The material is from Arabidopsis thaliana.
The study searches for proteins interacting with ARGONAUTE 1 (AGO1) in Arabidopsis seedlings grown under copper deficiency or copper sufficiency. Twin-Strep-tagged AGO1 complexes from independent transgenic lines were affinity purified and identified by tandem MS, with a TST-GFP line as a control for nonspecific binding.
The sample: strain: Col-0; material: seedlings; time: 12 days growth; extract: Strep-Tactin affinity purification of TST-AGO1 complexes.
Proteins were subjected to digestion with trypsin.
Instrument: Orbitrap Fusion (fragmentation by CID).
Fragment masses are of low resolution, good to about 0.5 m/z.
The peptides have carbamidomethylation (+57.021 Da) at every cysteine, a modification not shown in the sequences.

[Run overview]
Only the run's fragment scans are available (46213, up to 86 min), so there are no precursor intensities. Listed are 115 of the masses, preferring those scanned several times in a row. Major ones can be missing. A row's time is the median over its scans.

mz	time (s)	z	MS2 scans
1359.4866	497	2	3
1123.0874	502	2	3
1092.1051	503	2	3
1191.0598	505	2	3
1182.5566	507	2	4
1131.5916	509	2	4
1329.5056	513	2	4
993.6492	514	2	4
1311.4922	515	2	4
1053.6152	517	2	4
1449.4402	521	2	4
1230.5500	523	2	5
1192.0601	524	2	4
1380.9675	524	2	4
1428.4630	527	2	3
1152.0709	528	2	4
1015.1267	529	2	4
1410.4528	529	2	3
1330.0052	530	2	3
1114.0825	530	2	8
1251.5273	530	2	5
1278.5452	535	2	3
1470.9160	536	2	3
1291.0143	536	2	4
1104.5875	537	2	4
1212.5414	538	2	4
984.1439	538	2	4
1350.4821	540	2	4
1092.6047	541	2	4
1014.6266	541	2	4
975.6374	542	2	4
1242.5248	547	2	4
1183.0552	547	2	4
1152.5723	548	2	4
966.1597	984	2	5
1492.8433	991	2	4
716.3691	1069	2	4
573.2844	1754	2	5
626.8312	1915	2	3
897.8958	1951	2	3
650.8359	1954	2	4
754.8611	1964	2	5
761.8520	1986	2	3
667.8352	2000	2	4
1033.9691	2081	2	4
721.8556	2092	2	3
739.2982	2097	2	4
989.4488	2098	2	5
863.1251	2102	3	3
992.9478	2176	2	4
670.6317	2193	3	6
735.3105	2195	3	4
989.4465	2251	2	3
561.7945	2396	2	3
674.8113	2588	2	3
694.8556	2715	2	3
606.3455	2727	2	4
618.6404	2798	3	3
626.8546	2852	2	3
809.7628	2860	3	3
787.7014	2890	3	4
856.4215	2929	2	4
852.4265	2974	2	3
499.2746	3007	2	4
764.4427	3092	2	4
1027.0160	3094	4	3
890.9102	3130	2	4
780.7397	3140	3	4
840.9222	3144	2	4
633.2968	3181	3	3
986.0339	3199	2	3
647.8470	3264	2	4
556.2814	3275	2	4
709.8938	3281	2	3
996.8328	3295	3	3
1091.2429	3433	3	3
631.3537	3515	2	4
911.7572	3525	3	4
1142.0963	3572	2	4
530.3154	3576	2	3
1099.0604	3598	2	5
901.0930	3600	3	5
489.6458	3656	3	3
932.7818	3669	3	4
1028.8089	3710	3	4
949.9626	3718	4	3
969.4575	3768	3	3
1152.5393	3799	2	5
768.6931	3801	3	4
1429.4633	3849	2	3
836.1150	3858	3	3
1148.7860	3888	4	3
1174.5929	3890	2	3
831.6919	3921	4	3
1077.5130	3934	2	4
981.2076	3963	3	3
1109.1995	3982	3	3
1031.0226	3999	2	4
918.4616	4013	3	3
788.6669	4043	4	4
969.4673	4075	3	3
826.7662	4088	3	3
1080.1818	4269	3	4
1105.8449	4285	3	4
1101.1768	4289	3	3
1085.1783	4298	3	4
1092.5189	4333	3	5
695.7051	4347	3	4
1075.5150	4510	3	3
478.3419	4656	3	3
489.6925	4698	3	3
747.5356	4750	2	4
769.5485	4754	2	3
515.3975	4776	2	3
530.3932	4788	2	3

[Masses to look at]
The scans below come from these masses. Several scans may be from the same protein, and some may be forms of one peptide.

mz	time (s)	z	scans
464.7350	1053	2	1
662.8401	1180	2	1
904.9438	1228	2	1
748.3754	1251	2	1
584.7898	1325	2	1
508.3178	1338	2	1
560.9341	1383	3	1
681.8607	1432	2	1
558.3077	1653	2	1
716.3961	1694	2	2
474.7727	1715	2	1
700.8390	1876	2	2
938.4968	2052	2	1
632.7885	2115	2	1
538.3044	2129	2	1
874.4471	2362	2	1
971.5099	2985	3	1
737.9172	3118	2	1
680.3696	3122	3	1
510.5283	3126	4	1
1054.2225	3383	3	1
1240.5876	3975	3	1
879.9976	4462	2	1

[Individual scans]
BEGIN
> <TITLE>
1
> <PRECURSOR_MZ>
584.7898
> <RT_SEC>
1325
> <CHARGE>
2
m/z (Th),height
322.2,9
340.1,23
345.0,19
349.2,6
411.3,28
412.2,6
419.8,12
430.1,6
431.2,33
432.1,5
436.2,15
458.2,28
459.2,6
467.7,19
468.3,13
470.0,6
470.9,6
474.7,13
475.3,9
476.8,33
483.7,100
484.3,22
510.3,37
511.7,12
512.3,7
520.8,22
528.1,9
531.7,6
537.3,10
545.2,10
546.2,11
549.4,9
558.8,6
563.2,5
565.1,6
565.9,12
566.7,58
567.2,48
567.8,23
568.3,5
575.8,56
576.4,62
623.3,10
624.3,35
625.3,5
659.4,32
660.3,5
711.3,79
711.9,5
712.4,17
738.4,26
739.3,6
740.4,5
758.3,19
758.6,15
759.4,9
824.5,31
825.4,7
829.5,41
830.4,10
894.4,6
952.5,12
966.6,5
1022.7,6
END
Putative IDs:
1. TDQLSSTSTTK, probability 0.99
Protein: Chorismate synthase (CBE1, Q56YR0)
Peak assignments:
mz,ion
345.0,b(3)
349.2,y(3)
430.1,a(4)
436.2,y(4)
458.2,b(4)
459.2,b(4) isotope
476.8,y(9)^2
537.3,y(5)
545.2,b(5)
575.8,precursor-H2O^2
624.3,y(6)
625.3,y(6) isotope
711.3,y(7)
824.5,y(8)
825.4,y(8) isotope
952.5,y(9)

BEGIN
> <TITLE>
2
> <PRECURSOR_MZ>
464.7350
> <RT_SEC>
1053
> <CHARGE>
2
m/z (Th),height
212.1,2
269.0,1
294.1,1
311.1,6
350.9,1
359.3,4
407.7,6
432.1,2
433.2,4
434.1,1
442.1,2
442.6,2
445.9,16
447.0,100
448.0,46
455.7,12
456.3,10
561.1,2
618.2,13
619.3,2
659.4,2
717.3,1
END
Putative IDs:
1. NPVGQGNSR, probability 0.99
Protein: Polyadenylate-binding protein-interacting protein 7 (CID7, O64843)
Peak assignments:
mz,ion
311.1,b(3)
407.7,y(8)^2
433.2,y(4)
434.1,y(4) isotope
455.7,precursor-H2O^2
618.2,y(6)
619.3,y(6) isotope

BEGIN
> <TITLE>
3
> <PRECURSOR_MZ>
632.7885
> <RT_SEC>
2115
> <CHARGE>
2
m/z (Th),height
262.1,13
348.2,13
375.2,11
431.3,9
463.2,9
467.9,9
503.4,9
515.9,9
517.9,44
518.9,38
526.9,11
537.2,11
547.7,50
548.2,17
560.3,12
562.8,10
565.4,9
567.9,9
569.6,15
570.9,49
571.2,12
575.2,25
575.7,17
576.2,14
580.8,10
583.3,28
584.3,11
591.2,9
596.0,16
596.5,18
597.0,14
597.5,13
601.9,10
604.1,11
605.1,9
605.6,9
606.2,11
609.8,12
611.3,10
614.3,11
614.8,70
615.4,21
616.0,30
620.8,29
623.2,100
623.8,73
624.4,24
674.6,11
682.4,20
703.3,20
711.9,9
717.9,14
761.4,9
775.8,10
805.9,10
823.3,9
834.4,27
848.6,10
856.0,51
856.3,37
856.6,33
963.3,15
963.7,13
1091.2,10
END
Putative IDs:
1. VAMEMQAEAER, probability 0.95
Protein: a variant or close relative of hypothetical protein (AT9943_LOCUS16861, A0A7G2F177)
Peak assignments:
mz,ion
375.2,y(3)
431.3,b(4)
547.7,y(9)^2
575.2,y(5)
583.3,y(10)^2
623.8,precursor-H2O^2
703.3,y(6)
761.4,b(7)
834.4,y(7)
963.3,y(8)

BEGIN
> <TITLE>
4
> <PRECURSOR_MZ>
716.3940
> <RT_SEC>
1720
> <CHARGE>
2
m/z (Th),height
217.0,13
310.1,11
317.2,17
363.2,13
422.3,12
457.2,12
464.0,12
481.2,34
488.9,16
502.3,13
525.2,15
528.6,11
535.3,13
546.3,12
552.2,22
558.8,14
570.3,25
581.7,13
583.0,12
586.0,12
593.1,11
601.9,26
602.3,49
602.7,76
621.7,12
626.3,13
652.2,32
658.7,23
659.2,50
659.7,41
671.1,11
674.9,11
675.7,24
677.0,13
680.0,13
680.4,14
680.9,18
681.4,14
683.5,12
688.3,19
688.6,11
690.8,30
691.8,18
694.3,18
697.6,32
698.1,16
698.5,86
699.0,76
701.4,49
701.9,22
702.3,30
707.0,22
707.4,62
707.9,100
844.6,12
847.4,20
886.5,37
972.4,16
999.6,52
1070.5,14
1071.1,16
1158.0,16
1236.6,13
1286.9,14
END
Putative IDs:
1. MRQATAQVLASQK, probability 0.85
Protein: Membrane-associated protein VIPP1, chloroplastic (VIPP1, O80796)
Peak assignments:
mz,ion
546.3,y(5)
570.3,b(5)-H2O
659.2,b(6)
707.9,precursor-H2O^2
844.6,y(8)
886.5,b(8)
999.6,b(9)
1070.5,b(10)

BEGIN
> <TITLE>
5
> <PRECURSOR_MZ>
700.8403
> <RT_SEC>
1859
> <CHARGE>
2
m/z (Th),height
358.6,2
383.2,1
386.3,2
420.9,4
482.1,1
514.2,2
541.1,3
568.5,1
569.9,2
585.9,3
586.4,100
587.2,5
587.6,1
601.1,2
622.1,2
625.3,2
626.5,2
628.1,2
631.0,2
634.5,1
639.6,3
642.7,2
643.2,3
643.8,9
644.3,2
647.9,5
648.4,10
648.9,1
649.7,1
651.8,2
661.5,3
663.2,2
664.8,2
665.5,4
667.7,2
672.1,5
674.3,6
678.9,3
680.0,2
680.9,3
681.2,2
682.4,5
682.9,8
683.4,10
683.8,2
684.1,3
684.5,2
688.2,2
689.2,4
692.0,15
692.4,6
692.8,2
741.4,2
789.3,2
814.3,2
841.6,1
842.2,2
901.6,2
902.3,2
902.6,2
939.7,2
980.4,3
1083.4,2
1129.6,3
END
Putative IDs: not identified

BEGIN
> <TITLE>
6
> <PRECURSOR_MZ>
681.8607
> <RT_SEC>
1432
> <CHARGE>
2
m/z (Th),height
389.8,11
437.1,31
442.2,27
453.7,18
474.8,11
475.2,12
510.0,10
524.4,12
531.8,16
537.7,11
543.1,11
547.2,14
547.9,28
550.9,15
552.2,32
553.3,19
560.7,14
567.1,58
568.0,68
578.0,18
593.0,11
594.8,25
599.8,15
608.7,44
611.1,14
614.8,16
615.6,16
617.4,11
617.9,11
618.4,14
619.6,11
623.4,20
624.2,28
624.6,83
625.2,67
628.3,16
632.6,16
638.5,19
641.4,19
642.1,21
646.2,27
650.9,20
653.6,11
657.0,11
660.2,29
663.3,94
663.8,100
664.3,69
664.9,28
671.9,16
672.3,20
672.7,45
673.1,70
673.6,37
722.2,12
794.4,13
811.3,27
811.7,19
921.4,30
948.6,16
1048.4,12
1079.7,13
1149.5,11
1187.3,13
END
Putative IDs:
1. VSVEHGLAQGTHK, probability 0.99
Protein: Rhodanese-like domain-containing protein 7 (STR7, Q1JPN0)
Peak assignments:
mz,ion
442.2,y(4)
474.8,y(9)^2
552.2,b(5)
608.7,b(12)^2
641.4,y(6)
673.1,precursor-H2O^2
722.2,b(7)
811.3,y(8)
921.4,b(9)
948.6,y(9)

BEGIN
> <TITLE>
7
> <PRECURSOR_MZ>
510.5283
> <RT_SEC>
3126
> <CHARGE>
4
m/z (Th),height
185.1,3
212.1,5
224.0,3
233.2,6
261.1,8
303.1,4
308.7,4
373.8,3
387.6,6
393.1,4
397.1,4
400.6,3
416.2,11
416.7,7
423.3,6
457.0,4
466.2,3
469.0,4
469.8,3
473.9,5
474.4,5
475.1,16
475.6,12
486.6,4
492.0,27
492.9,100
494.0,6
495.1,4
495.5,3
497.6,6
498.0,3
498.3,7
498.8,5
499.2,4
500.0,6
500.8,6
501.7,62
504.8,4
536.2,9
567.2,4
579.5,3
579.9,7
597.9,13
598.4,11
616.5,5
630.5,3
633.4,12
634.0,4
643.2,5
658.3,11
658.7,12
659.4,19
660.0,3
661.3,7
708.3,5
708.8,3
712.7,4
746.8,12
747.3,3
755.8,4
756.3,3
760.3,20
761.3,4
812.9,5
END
Putative IDs:
1. KTSVDDQASQHLLSLLQR, probability 0.90
Protein: Chorismate synthase (CBE1, Q56YR0)
Peak assignments:
mz,ion
416.2,y(3) or b(4)
475.6,b(13)^3
597.9,y(10)^2
616.5,y(5)
633.4,y(11)^2

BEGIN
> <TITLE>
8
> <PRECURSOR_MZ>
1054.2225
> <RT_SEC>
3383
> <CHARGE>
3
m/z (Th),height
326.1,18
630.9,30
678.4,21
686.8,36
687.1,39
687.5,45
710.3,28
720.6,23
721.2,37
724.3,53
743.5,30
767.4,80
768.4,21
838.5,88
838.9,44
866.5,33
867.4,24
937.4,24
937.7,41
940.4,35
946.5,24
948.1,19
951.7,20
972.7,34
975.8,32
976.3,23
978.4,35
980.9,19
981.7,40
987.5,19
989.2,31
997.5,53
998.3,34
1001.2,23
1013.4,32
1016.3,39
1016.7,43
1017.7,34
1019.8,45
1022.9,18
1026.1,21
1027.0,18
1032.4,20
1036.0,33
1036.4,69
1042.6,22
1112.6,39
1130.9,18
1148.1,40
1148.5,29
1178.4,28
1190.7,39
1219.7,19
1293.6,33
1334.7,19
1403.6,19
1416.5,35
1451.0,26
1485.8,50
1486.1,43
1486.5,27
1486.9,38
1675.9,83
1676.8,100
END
Putative IDs:
1. NQIRPDGPPGGVLALPEDGNLLAVGGHANPSK, probability 0.90
Protein: Chorismate synthase (CBE1, Q56YR0)
Peak assignments:
mz,ion
687.1,b(14)^2
710.3,y(7)
724.3,b(6)
743.5,b(15)^2
767.4,y(8)
768.4,y(8) isotope
838.5,y(17)^2
866.5,y(9)
937.7,y(10)
987.5,y(20)^2
1016.3,y(31)^3
1032.4,b(10)
1036.4,y(21)^2
1112.6,b(22)^2
1148.1,b(23)^2
1190.7,y(25)^2
1334.7,y(14)
1403.6,y(29)^2
1451.0,y(30)-H2O^2
1485.8,b(15)
1675.9,y(17)
1676.8,y(17) isotope

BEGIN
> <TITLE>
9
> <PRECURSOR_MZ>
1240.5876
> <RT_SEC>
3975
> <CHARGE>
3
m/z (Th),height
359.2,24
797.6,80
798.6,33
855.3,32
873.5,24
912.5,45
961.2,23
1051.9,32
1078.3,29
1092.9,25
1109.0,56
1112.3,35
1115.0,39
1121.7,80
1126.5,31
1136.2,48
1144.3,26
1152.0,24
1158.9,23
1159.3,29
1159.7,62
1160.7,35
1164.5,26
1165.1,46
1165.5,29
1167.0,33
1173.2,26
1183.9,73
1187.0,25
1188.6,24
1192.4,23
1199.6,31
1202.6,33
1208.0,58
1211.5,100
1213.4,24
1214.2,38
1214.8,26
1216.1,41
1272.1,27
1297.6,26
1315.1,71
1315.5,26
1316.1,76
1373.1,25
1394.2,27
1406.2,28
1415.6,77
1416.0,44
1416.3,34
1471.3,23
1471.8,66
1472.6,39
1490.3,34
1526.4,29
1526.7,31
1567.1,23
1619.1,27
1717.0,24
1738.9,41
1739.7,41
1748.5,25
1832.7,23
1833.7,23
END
Putative IDs:
1. LESGFN(deam)ELSISSGGGGGYGSGSGFGMISDVDPINTKPK, probability 0.50
2. LESGFNELSISSGGGGGYGSGSGFGMISDVDPINTKPK with an M+1 precursor, probability 0.05
The 1 Da shift has two readings: isotope or deamidation.
Protein: Coatomer subunit delta (At5g05010, Q93Y22), if the peptide is right
Peak assignments (top candidate):
mz,ion
359.2,a(4)
797.6,y(7)
798.6,y(7) isotope
873.5,b(8)-H2O
912.5,y(8)
1112.3,y(34)^3
1126.5,y(10)
1188.6,b(26)-H2O^2
1199.6,y(25)^2
1213.4,y(11)
1272.1,y(27)^2
1297.6,b(28)^2
1315.1,y(28)^2
1406.2,y(30)-H2O^2
1415.6,y(30)^2
1471.8,y(31)^2
1567.1,b(33)^2
1738.9,b(36)^2

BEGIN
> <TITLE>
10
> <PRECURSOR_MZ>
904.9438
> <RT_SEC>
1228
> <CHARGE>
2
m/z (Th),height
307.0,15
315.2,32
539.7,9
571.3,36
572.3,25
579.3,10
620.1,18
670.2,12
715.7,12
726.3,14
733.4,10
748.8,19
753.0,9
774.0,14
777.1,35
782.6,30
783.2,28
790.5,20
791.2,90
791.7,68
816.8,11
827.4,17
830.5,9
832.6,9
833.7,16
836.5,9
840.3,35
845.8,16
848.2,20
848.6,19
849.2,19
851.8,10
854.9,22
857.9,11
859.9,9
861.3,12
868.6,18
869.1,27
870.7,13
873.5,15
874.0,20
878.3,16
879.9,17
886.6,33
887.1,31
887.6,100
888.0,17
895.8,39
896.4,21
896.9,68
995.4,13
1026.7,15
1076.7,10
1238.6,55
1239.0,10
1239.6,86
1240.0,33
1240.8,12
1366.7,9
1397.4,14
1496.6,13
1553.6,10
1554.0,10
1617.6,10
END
Putative IDs:
1. KQGEKPQTETSQYER, probability 0.90
Protein: Chorismate synthase (CBE1, Q56YR0)
Peak assignments:
mz,ion
571.3,b(5)
620.1,y(10)^2
777.1,y(13)^2
783.2,y(6)
895.8,precursor-H2O^2
896.9,precursor-NH3^2
995.4,y(8)-H2O
1026.7,b(9)
1238.6,y(10)
1366.7,y(11)

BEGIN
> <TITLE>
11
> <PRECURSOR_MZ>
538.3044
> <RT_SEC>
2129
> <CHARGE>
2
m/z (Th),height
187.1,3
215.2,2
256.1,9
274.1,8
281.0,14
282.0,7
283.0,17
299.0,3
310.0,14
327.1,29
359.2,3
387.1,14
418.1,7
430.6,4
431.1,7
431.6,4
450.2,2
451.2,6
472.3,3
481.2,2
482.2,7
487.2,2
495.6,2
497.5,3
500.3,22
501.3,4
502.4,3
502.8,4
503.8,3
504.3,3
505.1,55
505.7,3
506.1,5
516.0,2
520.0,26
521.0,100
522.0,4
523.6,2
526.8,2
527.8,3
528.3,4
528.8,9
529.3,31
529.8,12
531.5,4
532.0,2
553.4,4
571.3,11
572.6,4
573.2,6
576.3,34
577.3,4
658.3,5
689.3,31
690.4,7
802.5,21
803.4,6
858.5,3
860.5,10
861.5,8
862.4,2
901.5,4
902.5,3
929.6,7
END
Putative IDs:
1. SSVILASEAAK, probability 0.99
Protein: hypothetical protein (AT9943_LOCUS16861, A0A7G2F177)
Peak assignments:
mz,ion
256.1,b(3)-H2O
274.1,b(3)
359.2,a(4)
387.1,b(4)
418.1,y(4)
482.2,b(5)-H2O
487.2,y(5)-H2O
500.3,b(5)
501.3,b(5) isotope
505.1,y(5)
529.3,precursor-H2O^2
553.4,b(6)-H2O
571.3,b(6)
576.3,y(6)
577.3,y(6) isotope
658.3,b(7)
689.3,y(7)
690.4,y(7) isotope
802.5,y(8)
803.4,y(8) isotope
858.5,b(9)
929.6,b(10)

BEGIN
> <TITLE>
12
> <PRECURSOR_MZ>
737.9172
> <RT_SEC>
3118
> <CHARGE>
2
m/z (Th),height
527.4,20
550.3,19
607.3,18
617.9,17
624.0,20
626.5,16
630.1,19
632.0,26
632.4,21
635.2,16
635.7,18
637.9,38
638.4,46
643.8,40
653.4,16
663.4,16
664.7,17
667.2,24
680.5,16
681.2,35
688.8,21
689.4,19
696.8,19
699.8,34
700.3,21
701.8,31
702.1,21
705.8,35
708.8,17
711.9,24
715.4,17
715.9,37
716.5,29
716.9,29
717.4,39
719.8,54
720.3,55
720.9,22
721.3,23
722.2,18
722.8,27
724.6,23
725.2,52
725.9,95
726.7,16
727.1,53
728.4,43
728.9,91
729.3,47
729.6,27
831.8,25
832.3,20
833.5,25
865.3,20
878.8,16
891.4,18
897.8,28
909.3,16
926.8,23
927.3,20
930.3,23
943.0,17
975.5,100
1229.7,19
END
Putative IDs: unassigned

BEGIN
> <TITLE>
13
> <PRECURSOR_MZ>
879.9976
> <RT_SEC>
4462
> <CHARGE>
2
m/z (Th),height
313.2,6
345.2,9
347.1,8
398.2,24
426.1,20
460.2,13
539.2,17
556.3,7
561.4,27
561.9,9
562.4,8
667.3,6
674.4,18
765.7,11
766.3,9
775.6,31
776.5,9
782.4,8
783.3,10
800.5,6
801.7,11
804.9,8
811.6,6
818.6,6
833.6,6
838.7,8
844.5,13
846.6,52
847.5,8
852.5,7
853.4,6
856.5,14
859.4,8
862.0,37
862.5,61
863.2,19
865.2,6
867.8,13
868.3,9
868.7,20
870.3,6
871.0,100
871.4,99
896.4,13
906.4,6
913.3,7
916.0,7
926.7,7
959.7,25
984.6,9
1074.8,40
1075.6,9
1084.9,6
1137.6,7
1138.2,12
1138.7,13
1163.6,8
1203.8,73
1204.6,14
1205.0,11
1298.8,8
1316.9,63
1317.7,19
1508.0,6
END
Putative IDs:
1. QSNILEDLATLTLLSK, probability 0.99
Protein: Coatomer subunit delta (At5g05010, Q93Y22)
Peak assignments:
mz,ion
313.2,b(3)-NH3
426.1,b(4)-NH3
556.3,b(5)
561.4,y(5)
674.4,y(6)
775.6,y(7)
776.5,y(7) isotope
782.4,b(7)-H2O
783.3,b(7)-NH3
800.5,b(7)
846.6,y(8)
847.5,y(8) isotope
871.0,precursor-H2O^2
896.4,b(8)-NH3
959.7,y(9)
984.6,b(9)
1074.8,y(10)
1075.6,y(10) isotope
1203.8,y(11)
1204.6,y(11) isotope
1298.8,y(12)-H2O
1316.9,y(12)
1317.7,y(12) isotope
1508.0,b(14)-H2O

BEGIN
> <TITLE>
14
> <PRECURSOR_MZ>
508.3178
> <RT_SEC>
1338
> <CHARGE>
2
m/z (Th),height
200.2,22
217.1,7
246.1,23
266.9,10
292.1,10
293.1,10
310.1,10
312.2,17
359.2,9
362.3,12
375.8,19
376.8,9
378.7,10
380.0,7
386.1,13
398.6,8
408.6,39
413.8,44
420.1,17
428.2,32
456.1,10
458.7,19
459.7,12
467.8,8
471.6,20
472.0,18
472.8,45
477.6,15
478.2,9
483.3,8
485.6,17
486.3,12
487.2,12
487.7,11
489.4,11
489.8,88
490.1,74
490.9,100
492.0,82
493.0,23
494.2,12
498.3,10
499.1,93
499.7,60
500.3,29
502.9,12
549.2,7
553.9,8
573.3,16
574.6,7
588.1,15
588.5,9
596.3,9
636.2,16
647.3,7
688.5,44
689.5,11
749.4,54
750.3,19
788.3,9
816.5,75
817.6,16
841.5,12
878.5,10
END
Putative IDs:
1. AKKDTLLAR, probability 0.99
Protein: Membrane-associated protein VIPP1, chloroplastic (VIPP1, O80796)
Peak assignments:
mz,ion
200.2,b(2)
246.1,y(2)
359.2,y(3)
408.6,y(7)^2
472.8,y(8)^2
499.1,precursor-H2O^2
573.3,y(5)
688.5,y(6)
689.5,y(6) isotope
816.5,y(7)
817.6,y(7) isotope
841.5,b(8)

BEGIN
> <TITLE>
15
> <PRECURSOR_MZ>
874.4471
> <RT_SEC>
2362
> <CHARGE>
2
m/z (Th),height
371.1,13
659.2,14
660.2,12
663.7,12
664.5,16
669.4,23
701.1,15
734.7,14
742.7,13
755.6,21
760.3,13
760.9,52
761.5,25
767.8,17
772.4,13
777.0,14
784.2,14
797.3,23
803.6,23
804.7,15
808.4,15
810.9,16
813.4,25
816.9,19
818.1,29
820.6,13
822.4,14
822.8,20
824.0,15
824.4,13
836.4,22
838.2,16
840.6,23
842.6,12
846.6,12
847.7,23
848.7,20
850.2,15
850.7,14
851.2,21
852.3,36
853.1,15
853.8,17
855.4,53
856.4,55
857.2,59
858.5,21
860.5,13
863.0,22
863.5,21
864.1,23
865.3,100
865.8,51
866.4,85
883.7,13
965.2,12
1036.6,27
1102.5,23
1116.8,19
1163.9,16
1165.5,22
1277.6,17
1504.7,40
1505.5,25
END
Putative IDs:
1. TLKEIQAVPEDEGYR, probability 0.90
Protein: Probable NADH dehydrogenase [ubiquinone] 1 alpha subcomplex subunit 5, mitochondrial (At5g52840, Q9FLX7)
Peak assignments:
mz,ion
865.3,y(7)
865.8,precursor-H2O^2
883.7,b(8)

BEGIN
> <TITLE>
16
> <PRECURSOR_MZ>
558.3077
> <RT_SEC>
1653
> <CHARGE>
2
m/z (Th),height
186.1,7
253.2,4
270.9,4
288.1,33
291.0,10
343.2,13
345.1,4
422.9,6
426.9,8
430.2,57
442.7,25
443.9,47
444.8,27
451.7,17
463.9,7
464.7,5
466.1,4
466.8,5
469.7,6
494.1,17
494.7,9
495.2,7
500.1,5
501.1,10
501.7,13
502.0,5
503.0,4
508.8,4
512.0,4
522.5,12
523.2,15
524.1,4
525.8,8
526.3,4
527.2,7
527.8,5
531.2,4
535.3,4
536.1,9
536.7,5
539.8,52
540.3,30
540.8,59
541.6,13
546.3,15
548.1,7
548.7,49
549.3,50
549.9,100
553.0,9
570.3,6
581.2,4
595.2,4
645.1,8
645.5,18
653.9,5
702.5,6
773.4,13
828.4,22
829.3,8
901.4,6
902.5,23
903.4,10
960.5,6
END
Putative IDs:
1. NVEKVEEIR, probability 0.99
Protein: Chorismate synthase (CBE1, Q56YR0)
Peak assignments:
mz,ion
186.1,a(2)
288.1,y(2)
343.2,b(3)
451.7,y(7)^2
546.3,y(4)
549.3,precursor-H2O^2
570.3,b(5)
645.5,y(5)
773.4,y(6)
828.4,b(7)
829.3,b(7) isotope
902.5,y(7)
903.4,y(7) isotope

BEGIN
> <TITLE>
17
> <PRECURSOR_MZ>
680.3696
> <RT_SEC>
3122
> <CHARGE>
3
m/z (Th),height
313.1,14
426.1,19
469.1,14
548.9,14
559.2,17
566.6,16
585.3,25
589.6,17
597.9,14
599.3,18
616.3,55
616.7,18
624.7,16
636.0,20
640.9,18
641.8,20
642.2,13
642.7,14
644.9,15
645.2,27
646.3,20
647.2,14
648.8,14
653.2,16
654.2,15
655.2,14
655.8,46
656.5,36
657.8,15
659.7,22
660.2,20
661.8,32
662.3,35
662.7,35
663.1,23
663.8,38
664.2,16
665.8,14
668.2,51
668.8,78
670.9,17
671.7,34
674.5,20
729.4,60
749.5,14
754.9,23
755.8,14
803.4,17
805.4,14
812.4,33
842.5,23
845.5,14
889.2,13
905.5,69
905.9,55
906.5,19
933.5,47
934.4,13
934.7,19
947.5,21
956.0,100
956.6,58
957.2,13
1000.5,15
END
Putative IDs:
1. KTSVDDQASQHLLSLLQR, probability 0.99
Protein: Chorismate synthase (CBE1, Q56YR0)
Peak assignments:
mz,ion
597.9,y(10)^2
599.3,b(11)^2 or y(5)-NH3
616.3,y(5)
655.8,b(12)^2
674.5,precursor-H2O^3
729.4,y(6)
754.9,y(13)^2
812.4,y(14)^2 or b(15)^2
842.5,y(7)
845.5,b(8)
905.5,y(16)^2
956.0,y(17)^2

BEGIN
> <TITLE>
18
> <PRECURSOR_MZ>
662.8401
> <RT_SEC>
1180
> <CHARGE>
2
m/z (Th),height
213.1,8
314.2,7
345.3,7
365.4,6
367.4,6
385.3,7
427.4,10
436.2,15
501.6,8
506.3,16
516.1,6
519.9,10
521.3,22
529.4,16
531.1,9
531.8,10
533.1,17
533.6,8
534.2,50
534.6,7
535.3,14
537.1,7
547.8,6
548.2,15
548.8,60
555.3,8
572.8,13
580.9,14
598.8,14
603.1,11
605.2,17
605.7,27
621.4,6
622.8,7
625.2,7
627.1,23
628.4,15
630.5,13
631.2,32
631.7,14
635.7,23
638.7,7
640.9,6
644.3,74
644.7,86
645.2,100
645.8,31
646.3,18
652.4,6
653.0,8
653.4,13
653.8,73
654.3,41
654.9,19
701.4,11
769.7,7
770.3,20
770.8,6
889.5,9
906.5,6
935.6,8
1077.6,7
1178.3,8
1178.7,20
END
Against scan 1, the neutral mass is about 156.10 Da heavier. The peaks in common include that scan's y(4) and y(5). Shifted by that mass: scan 1's b(5) to 701.4 (b(6) here).
Putative IDs:
1. RTDQLSSTSTTK, probability 0.98
Protein: Chorismate synthase (CBE1, Q56YR0)
Peak assignments:
mz,ion
345.3,a(3)
436.2,y(4)
534.2,y(10)^2
537.1,y(5)
653.8,precursor-H2O^2
701.4,b(6)
770.3,b(7)-H2O
889.5,b(8)
1077.6,b(10)
1178.7,b(11)

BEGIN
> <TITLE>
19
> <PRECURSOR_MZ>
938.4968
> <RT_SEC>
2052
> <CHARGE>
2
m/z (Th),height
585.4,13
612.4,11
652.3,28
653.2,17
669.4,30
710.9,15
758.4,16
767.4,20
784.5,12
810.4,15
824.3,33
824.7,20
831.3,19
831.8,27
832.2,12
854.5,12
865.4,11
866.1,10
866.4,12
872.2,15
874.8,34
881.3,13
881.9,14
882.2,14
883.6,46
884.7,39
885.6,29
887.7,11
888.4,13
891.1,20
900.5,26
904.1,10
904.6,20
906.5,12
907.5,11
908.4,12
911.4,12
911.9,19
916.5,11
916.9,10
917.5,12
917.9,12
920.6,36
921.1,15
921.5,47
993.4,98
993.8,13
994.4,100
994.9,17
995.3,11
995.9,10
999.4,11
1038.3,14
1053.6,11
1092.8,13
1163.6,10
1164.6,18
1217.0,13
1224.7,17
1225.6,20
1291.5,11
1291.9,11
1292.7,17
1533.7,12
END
Putative IDs:
1. TLKEIQAVPEDEGYRK, probability 0.99
Protein: Probable NADH dehydrogenase [ubiquinone] 1 alpha subcomplex subunit 5, mitochondrial (At5g52840, Q9FLX7)
Peak assignments:
mz,ion
585.4,b(5)
652.3,y(5)
767.4,y(6)
784.5,b(7)
865.4,b(8)-H2O or b(15)^2
866.4,b(8)-NH3
883.6,b(8)
993.4,y(8)
1163.6,y(10)
1224.7,b(11)
1291.5,y(11)
1533.7,y(13)

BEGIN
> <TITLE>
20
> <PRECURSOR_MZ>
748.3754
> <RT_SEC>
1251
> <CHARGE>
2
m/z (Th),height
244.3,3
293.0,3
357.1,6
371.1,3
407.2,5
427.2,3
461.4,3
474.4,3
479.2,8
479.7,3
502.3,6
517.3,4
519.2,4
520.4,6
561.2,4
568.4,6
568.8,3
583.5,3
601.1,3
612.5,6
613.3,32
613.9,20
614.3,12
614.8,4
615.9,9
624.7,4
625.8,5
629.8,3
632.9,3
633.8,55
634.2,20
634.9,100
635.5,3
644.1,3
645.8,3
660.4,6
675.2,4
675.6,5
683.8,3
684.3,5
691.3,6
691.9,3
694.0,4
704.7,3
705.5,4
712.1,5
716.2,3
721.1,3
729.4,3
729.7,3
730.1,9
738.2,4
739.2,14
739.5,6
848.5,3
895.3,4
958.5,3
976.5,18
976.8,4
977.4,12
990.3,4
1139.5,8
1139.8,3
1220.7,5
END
Putative IDs: not identified

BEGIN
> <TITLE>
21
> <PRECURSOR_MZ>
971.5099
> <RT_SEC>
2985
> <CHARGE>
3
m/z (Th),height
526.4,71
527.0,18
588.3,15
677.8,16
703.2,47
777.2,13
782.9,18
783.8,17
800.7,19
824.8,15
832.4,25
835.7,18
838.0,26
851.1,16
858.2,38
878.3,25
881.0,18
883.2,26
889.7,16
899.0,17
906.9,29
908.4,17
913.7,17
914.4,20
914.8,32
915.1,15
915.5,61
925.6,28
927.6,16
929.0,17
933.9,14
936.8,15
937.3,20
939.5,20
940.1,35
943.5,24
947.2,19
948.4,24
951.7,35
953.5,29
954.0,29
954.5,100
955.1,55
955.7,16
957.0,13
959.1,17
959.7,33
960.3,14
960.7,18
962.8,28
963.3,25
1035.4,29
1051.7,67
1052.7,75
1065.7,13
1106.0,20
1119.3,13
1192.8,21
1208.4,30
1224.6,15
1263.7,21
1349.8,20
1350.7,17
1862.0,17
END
Putative IDs:
1. VFDTTLRDGEQSPGGSLTPPQKLEIAR, probability 0.90
Protein: Methylthioalkylmalate synthase 1, chloroplastic (MAM1, Q9FG67)
Peak assignments:
mz,ion
526.4,y(9)^2
782.9,y(15)^2
824.8,b(16)^2
881.0,b(17)^2 or y(17)-H2O^2
913.7,b(26)^3
948.4,b(8)
954.5,y(8) or y(18)^2
1051.7,y(9)
1349.8,b(12)
1350.7,b(12) isotope
1862.0,b(18)

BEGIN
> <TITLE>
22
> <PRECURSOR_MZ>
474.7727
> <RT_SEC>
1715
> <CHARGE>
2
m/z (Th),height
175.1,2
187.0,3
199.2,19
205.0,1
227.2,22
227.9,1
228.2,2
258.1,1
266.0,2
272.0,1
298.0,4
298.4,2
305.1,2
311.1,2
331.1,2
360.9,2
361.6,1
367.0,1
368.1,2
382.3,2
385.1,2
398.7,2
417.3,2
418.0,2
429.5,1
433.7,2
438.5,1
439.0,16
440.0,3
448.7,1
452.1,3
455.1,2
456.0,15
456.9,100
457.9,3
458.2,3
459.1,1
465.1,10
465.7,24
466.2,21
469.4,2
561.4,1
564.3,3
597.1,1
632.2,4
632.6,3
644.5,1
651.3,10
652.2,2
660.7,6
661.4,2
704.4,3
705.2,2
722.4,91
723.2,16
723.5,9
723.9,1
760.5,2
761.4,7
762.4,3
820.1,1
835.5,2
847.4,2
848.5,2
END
Putative IDs:
1. LLASSSSVGK, probability 0.90
Protein: Polyadenylate-binding protein-interacting protein 7 (CID7, O64843)
Peak assignments:
mz,ion
187.0,y(2)-NH3
199.2,a(2)
227.2,b(2)
298.0,b(3)
465.7,precursor-H2O^2
564.3,y(6)
651.3,y(7)
652.2,y(7) isotope
704.4,y(8)-H2O
722.4,y(8)
723.2,y(8) isotope

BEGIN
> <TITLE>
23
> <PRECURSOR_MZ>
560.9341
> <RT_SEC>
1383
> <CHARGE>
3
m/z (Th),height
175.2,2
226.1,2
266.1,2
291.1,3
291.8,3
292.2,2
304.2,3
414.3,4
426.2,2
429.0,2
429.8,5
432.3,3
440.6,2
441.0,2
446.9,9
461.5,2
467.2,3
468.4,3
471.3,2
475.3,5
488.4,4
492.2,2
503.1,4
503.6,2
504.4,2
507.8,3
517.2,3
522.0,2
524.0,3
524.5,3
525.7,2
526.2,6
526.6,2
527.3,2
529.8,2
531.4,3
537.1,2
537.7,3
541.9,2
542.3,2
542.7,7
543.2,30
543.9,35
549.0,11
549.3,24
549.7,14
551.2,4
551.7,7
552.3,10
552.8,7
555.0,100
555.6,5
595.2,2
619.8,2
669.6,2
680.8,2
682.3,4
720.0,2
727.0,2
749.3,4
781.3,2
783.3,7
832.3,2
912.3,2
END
Putative IDs:
1. QGEKPQTETSQYER, probability 0.99
Protein: Chorismate synthase (CBE1, Q56YR0)
Peak assignments:
mz,ion
304.2,y(2)
467.2,y(3)
543.9,b(10)^2
555.0,precursor-H2O^3
595.2,y(4)
619.8,y(10)^2
682.3,y(5)
783.3,y(6)

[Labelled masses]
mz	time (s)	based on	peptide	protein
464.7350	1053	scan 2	NPVGQGNSR	CID7
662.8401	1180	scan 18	RTDQLSSTSTTK	CBE1
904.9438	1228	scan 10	KQGEKPQTETSQYER	CBE1
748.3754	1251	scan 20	no label	-
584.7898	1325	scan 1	TDQLSSTSTTK	CBE1
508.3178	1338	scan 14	AKKDTLLAR	VIPP1
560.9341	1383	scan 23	QGEKPQTETSQYER	CBE1
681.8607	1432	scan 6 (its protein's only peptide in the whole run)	VSVEHGLAQGTHK	STR7 (rests on one peptide)
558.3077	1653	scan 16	NVEKVEEIR	CBE1
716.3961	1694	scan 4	MRQATAQVLASQK	VIPP1
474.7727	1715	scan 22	LLASSSSVGK	CID7
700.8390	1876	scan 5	no label	-
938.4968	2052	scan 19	TLKEIQAVPEDEGYRK	At5g52840
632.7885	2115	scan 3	VAMEMQAEAER	a variant or close relative of hypothetical protein (A0A7G2F177)
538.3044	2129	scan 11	SSVILASEAAK	hypothetical protein (A0A7G2F177)
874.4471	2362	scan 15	TLKEIQAVPEDEGYR	At5g52840
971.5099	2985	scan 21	VFDTTLRDGEQSPGGSLTPPQKLEIAR	MAM1
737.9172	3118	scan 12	no label	-
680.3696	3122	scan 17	KTSVDDQASQHLLSLLQR	CBE1
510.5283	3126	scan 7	KTSVDDQASQHLLSLLQR	CBE1
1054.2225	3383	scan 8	NQIRPDGPPGGVLALPEDGNLLAVGGHANPSK	CBE1
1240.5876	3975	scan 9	LESGFN(deam)ELSISSGGGGGYGSGSGFGMISDVDPINTKPK (uncertain)	At5g05010, if the peptide is right
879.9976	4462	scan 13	QSNILEDLATLTLLSK	At5g05010

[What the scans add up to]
- Scans 1, 7, 8, 10, 16, 17, 18 and 23: 7 peptides of Chorismate synthase (CBE1, Q56YR0). These scans cover residues 317-331, 464-472, 541-552, 601-618 and 713-744 of its 991 residues.
- Scans 2 and 22: 2 peptides of Polyadenylate-binding protein-interacting protein 7 (CID7, O64843). These scans cover residues 49-58 and 471-479 of its 567 residues.
- Scans 3 and 11: 2 peptides of hypothetical protein (AT9943_LOCUS16861, A0A7G2F177) or of its close relatives.
- Scans 4 and 14: 2 peptides of Membrane-associated protein VIPP1, chloroplastic (VIPP1, O80796). These scans cover residues 114-126 and 205-213 of its 330 residues.
- Scans 15 and 19: 2 peptides of Probable NADH dehydrogenase [ubiquinone] 1 alpha subcomplex subunit 5, mitochondrial (At5g52840, Q9FLX7). These scans cover residues 40-55 of its 169 residues.